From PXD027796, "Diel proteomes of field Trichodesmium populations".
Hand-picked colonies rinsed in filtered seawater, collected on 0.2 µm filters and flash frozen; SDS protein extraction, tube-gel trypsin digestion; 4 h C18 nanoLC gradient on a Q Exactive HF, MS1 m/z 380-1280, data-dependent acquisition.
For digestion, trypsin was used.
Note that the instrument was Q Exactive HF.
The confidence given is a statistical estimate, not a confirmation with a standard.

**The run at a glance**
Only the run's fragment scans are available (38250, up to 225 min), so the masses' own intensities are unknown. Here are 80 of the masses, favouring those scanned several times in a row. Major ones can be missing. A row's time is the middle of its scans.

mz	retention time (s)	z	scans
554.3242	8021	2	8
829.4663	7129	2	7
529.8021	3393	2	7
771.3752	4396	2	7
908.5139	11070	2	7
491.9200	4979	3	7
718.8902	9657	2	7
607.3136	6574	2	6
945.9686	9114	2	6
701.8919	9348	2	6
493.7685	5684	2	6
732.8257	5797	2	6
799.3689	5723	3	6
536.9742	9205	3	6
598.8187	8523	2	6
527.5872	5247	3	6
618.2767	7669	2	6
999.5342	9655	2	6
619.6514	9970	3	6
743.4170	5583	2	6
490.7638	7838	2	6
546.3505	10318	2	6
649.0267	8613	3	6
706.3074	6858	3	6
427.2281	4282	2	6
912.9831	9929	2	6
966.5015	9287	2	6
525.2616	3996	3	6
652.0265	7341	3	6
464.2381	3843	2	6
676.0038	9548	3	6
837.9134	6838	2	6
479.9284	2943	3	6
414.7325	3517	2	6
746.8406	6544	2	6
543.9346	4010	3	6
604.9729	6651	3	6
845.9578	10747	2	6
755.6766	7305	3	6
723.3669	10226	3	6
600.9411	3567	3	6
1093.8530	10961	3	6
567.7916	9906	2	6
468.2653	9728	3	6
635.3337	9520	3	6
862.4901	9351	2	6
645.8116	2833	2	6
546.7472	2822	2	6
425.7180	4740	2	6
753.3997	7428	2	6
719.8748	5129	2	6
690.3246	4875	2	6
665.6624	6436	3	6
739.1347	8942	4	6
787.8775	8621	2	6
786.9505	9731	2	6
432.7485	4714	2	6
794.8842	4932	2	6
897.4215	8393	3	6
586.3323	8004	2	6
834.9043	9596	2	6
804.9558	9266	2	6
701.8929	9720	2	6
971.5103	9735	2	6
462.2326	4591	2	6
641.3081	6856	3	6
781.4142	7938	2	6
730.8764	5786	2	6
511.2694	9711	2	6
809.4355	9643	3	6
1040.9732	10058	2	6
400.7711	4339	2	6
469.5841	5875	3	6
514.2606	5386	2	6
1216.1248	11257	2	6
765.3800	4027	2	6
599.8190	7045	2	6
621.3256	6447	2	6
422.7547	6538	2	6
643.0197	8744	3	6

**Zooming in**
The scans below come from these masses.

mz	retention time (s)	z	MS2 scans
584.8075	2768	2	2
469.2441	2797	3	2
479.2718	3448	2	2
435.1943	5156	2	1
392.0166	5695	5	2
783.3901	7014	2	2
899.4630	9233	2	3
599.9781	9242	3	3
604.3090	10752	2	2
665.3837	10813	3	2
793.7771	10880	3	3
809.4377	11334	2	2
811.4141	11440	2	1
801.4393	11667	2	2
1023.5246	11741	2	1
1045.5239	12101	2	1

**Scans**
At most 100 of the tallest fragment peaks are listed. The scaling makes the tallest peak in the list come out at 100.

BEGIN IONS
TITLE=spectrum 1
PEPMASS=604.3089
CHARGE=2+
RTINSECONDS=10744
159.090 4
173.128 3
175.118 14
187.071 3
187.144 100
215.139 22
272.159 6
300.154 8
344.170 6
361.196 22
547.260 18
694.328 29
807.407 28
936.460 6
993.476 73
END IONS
Rank 1: TLGELFGEWR
Match probability: 99%
Fragment annotation: a(2) (187.144), y(8) (993.476), y(5) (694.328), y(6) (807.407), y(2) (361.196), b(2) (215.139), y(4) (547.260), y(1) (175.118), int LGE (300.154), b(3) (272.159), y(7) (936.460), y(2)-NH3 (344.170), imm. W (159.090), int GE (187.071)

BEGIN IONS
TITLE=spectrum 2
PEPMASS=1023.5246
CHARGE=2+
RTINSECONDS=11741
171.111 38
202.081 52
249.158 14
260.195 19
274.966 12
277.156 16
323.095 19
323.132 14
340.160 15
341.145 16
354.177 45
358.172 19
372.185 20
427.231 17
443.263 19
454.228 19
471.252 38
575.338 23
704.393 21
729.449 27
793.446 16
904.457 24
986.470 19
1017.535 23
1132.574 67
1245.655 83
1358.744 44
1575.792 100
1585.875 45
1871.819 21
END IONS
Rank 1: GISNVGC[Carbamidomethyl]IIDLAEETDVIK
Match probability: 99%
Fragment annotation: y(14) (1575.792), y(11) (1245.655), y(10) (1132.574), int SN (202.081), b(4)-H2O (354.177), y(12) (1358.744), b(5) (471.252), b(2) (171.111), y(8) (904.457), y(9) (1017.535), y(5) (575.338), y(6) (704.393), b(4) (372.185), a(5) (443.263), y(2) (260.195), int SNVG (358.172), b(5)-NH3 (454.228)

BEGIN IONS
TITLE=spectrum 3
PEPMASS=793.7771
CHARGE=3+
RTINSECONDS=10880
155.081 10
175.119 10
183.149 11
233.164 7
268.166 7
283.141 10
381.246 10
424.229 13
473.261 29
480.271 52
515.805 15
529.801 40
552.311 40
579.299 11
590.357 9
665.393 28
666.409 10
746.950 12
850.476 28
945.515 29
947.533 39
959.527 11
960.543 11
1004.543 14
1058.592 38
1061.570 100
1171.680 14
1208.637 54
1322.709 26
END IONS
Rank 1: LPGLIAHQEVIFGGPGQIYTLR
Match probability: 99%
Fragment annotation: y(10) (1061.570), y(11) (1208.637), b(9)(2+) (480.271), y(4) (552.311), b(10)(2+) (529.801), y(8) (947.533), b(10) (1058.592), y(7) (850.476), y(5) (665.393), b(11) (1171.680), y(9) (1004.543), a(2) (183.149), b(9) (959.527), b(4) (381.246), y(1) (175.119), int PGQ (283.141), int PG (155.081), b(3) (268.166)

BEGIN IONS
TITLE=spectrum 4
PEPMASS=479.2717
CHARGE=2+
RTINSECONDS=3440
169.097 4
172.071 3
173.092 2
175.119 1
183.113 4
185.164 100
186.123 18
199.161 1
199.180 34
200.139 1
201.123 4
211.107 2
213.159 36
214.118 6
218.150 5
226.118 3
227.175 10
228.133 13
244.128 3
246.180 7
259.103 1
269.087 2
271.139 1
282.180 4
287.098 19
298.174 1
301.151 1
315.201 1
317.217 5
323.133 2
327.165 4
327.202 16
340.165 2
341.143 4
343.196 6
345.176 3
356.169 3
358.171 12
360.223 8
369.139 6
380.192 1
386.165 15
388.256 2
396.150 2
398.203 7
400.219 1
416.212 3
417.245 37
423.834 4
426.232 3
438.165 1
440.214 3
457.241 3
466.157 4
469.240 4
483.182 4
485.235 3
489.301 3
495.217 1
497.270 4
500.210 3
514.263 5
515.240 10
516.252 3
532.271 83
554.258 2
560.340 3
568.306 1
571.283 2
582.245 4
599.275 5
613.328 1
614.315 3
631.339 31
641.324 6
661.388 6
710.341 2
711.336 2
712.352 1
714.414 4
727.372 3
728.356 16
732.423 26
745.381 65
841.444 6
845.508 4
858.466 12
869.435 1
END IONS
Rank 1: VLNVN[Deamidated]GNVK
Match probability: 99%
Fragment annotation: a(2) (185.164), y(5) (532.271), y(7) (745.381), y(4) (417.245), b(2) (213.159), y(6) (631.339), int N[Deamidated]GN (287.098), int NV-CO (186.123), y(7)-NH3 (728.356), b(3) (327.202), int NVN[Deamidated]G (386.165), int LN (228.133), y(8) (858.466), y(5)-NH3 (515.240), y(3) (360.223), y(2) (246.180), int NV (214.118), y(8)-NH3 (841.444), y(3)-NH3 (343.196), int GN (172.071), y(6)-NH3 (614.315), int LN-CO (200.139), y(4)-NH3 (400.219), int GNV (271.139)

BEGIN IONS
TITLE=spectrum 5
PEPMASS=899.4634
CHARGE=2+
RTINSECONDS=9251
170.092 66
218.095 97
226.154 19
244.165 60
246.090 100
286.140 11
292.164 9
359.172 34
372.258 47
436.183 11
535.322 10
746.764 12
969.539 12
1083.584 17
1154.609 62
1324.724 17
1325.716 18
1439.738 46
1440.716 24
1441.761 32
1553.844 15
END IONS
Rank 1: NMIDGLANSYALYKPK
Match probability: 99%
Fragment annotation: b(2) (246.090), a(2) (218.095), y(10) (1154.609), y(2) (244.165), y(3) (372.258), y(13) (1439.738), b(3) (359.172), y(2)-H2O (226.154), y(12) iso1 (1325.716), y(9) (1083.584), y(12) (1324.724), y(8) (969.539), int IDG (286.140), int ANSY (436.183), y(4) (535.322), int YK (292.164)

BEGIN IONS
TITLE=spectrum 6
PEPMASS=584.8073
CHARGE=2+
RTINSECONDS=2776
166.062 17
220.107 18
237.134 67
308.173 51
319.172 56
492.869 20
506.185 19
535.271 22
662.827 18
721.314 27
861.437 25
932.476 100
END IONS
Rank 1: VHAVNITDGSR
Match probability: 90%
Fragment annotation: y(9) (932.476), b(2) (237.134), y(3) (319.172), b(3) (308.173), y(8) (861.437), y(10)(2+) (535.271)

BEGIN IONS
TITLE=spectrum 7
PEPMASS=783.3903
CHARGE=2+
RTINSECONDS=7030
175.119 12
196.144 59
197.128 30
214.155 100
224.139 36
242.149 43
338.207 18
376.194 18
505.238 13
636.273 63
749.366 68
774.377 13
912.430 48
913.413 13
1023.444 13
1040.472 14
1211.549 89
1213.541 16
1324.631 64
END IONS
Rank 1: QILGNQYIMESNR
Match probability: 99%
Fragment annotation: a(2) (214.155), y(10) (1211.549), y(6) (749.366), y(11) (1324.631), y(5) (636.273), y(7) (912.430), b(2) (242.149), b(2)-H2O (224.139), y(3) (376.194), b(3)-NH3 (338.207), y(8) (1040.472), y(8)-NH3 (1023.444), y(4) (505.238), precursor-H2O(2+) (774.377), y(1) (175.119)

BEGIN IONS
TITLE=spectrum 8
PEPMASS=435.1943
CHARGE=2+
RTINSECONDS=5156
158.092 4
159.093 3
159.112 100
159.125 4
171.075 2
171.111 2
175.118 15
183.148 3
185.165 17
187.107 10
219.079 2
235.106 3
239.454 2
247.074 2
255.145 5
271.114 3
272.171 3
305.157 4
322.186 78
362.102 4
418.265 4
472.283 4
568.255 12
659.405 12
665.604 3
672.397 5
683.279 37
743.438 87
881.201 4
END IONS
Rank 1: SVDMDFR
Match probability: 65%
Lower-ranked matches: something unlisted - 35%
Fragment annotation: a(2) (159.112), y(2) (322.186), y(5) (683.279), y(1) (175.118), y(4) (568.255), b(2) (187.107), y(2)-NH3 (305.157), int DMD (362.102), y(1)-NH3 (158.092), int DM (247.074), int DM-CO (219.079)

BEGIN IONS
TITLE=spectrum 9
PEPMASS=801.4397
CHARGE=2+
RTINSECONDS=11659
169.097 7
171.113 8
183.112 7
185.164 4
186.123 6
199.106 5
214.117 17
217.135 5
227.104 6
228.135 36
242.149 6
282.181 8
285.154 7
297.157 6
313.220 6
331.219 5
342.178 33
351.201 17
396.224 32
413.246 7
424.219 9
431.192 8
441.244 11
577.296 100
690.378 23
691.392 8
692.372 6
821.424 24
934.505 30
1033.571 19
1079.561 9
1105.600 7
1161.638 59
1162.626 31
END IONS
Rank 1: GGLNVGAVLMLPEGFK
Match probability: 99%
Fragment annotation: y(5) (577.296), y(11) (1161.638), b(3) (228.135), b(4) (342.178), y(8) (934.505), y(7) (821.424), y(6) (690.378), y(9) (1033.571), y(3) (351.201), int NV (214.117), b(5) (441.244), b(5)-NH3 (424.219), int GL (171.113), int PEGF (431.192), a(5) (413.246), int GLN (285.154), b(12)-NH3 (1105.600), int NV-CO (186.123), int PE (227.104), int PE-CO (199.106)

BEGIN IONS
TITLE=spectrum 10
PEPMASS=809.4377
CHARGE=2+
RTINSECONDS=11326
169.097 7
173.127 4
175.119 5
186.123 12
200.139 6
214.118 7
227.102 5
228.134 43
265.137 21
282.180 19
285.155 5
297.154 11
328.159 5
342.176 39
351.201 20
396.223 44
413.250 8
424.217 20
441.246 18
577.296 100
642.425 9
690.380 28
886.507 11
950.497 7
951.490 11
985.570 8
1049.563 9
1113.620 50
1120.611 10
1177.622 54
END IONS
Compared with scan 9, the neutral mass is about 16.00 Da heavier. Recurring here: scan 9's b(3), b(4), b(5), y(3), y(5) and y(6). Shifted by that mass: scan 9's y(8) to 950.497, y(9) to 1049.563, y(11) to 1177.622.
Rank 1: GGLNVGAVLM[Oxidation]LPEGFK
Match probability: 99%
Fragment annotation: y(5) (577.296), y(11) (1177.622), y(11)-CH4SO (1113.620), b(3) (228.134), b(4) (342.176), y(6) (690.380), b(5)-NH3 (424.217), y(3) (351.201), b(5) (441.246), int NV-CO (186.123), y(10) (1120.611), y(9) (1049.563), a(5) (413.250), y(9)-CH4SO (985.570), int NV (214.118), y(8) (950.497), a(3) (200.139), int GLN (285.155), int PE (227.102)

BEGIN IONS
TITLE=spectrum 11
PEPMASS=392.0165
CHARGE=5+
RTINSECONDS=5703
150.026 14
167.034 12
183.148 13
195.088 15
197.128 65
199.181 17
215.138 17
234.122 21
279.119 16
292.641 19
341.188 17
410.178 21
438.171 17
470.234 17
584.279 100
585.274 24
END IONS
Rank 1: EILEAHKDPLIIGGEGHK
Match probability: 35%
Lower-ranked matches: EILEAHKDPLLIGGEGHK - 20%; something unlisted - 45%
These differ only by I and L, which have the same mass.
Fragment annotation, assuming the first: y(6) (584.279), y(6)(2+) (292.641), y(3) (341.188), a(2) (215.138), y(4) (470.234), int GH (195.088)

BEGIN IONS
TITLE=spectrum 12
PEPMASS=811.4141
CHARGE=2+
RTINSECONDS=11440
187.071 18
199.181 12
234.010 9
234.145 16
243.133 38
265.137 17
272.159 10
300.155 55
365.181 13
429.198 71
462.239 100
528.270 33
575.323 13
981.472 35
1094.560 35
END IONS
Rank 1: N[Deamidated]ALEVIYQDLPMSK
Match probability: 98%
Fragment annotation: y(4) (462.239), b(4) (429.198), b(3) (300.155), int LE (243.133), y(9) (1094.560), y(8) (981.472), b(5) (528.270), b(2) (187.071), y(2) (234.145), y(5) (575.323), y(3) (365.181), a(3) (272.159)

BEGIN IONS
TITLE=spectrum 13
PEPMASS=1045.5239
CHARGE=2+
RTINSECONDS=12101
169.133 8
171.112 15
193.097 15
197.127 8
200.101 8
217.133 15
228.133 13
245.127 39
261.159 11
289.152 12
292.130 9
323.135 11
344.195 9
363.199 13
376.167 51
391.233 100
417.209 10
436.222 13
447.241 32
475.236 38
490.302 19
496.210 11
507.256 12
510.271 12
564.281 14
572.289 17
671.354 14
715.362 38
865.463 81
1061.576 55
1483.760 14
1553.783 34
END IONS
Rank 1: GLGYFAGYAEPVPFMVPFK
Match probability: 90%
Fragment annotation: y(3) (391.233), y(7) (865.463), y(9) (1061.576), int PFM (376.167), int VPFM (475.236), y(4) (490.302), int PVPFM (572.289), b(2) (171.112), int PVPFMV (671.354), b(3) (228.133), int VPF (344.195), int AGY (292.130)

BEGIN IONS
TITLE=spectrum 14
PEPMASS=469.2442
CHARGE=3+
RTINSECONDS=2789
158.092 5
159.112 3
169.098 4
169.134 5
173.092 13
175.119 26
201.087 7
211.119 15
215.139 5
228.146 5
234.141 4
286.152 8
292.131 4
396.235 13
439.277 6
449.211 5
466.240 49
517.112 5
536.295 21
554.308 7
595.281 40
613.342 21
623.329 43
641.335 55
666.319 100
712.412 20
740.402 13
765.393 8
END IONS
Rank 1: ARPASASVAEYQR
Match probability: 85%
Lower-ranked matches: something unlisted - 15%
Fragment annotation: y(5) (666.319), b(7) (641.335), y(3) (466.240), b(7)-H2O (623.329), y(4) (595.281), y(1) (175.119), b(6)-H2O (536.295), a(7) (613.342), a(8) (712.412), b(2)-NH3 (211.119), int AE-CO (173.092), b(8) (740.402), b(4) (396.235), y(6) (765.393), y(2)-NH3 (286.152), b(6) (554.308), int AE (201.087), b(2) (228.146), y(1)-NH3 (158.092), y(3)-NH3 (449.211), int YQ (292.131), int PA (169.098)

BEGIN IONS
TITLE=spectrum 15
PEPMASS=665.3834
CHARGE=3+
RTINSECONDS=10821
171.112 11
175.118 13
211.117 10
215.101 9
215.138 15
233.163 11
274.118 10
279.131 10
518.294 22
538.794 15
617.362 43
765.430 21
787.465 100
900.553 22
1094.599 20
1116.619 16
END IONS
Rank 1: ARPQIAQLSELGLVELTR
Match probability: 90%
Fragment annotation: y(7) (787.465), y(5) (617.362), y(8) (900.553), y(4) (518.294), b(7) (765.430), b(10) (1094.599), y(10) (1116.619), b(10)-H2O(2+) (538.794), int LT (215.138), y(1) (175.118), int LG (171.112), b(2)-NH3 (211.117)

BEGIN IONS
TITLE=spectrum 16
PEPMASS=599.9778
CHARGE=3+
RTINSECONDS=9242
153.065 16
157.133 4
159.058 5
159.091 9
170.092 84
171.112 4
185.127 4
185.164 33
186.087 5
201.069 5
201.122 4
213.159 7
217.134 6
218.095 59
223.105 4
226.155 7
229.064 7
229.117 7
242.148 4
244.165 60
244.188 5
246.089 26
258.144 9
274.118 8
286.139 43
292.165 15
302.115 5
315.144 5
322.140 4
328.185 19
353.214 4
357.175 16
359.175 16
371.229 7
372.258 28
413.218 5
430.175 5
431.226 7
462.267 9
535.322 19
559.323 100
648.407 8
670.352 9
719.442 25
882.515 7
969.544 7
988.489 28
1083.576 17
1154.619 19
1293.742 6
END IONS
Same neutral mass as scan 5, at another charge and at about the same time. Recurring here: scan 5's b(2), b(3), y(2), y(3), y(4), y(8), y(9) and y(10).
Rank 1: NMIDGLANSYALYKPK
Match probability: 99%
Fragment annotation: y(2) (244.165), a(2) (218.095), int IDG (286.139), y(3) (372.258), b(2) (246.089), y(6) (719.442), y(4) (535.322), y(10) (1154.619), y(9) (1083.576), b(3) (359.175), int DGLA (357.175), y(5) (648.407), y(7) (882.515), b(2)-NH3 (229.064), y(8) (969.544), y(2)-H2O (226.155), int SYA (322.140), int GLA (242.148)

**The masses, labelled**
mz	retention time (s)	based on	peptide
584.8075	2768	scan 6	VHAVNITDGSR
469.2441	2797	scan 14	ARPASASVAEYQR
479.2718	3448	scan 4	VLNVN[Deamidated]GNVK
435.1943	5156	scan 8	SVDMDFR (uncertain)
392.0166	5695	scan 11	EILEAHKDPLIIGGEGHK (only a guess)
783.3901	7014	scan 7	QILGNQYIMESNR
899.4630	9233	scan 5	NMIDGLANSYALYKPK
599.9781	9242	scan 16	NMIDGLANSYALYKPK
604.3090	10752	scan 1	TLGELFGEWR
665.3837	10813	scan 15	ARPQIAQLSELGLVELTR
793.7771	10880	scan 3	LPGLIAHQEVIFGGPGQIYTLR
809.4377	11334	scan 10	GGLNVGAVLM[Oxidation]LPEGFK
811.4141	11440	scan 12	N[Deamidated]ALEVIYQDLPMSK
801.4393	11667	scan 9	GGLNVGAVLMLPEGFK
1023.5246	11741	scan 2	GISNVGC[Carbamidomethyl]IIDLAEETDVIK
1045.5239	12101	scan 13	GLGYFAGYAEPVPFMVPFK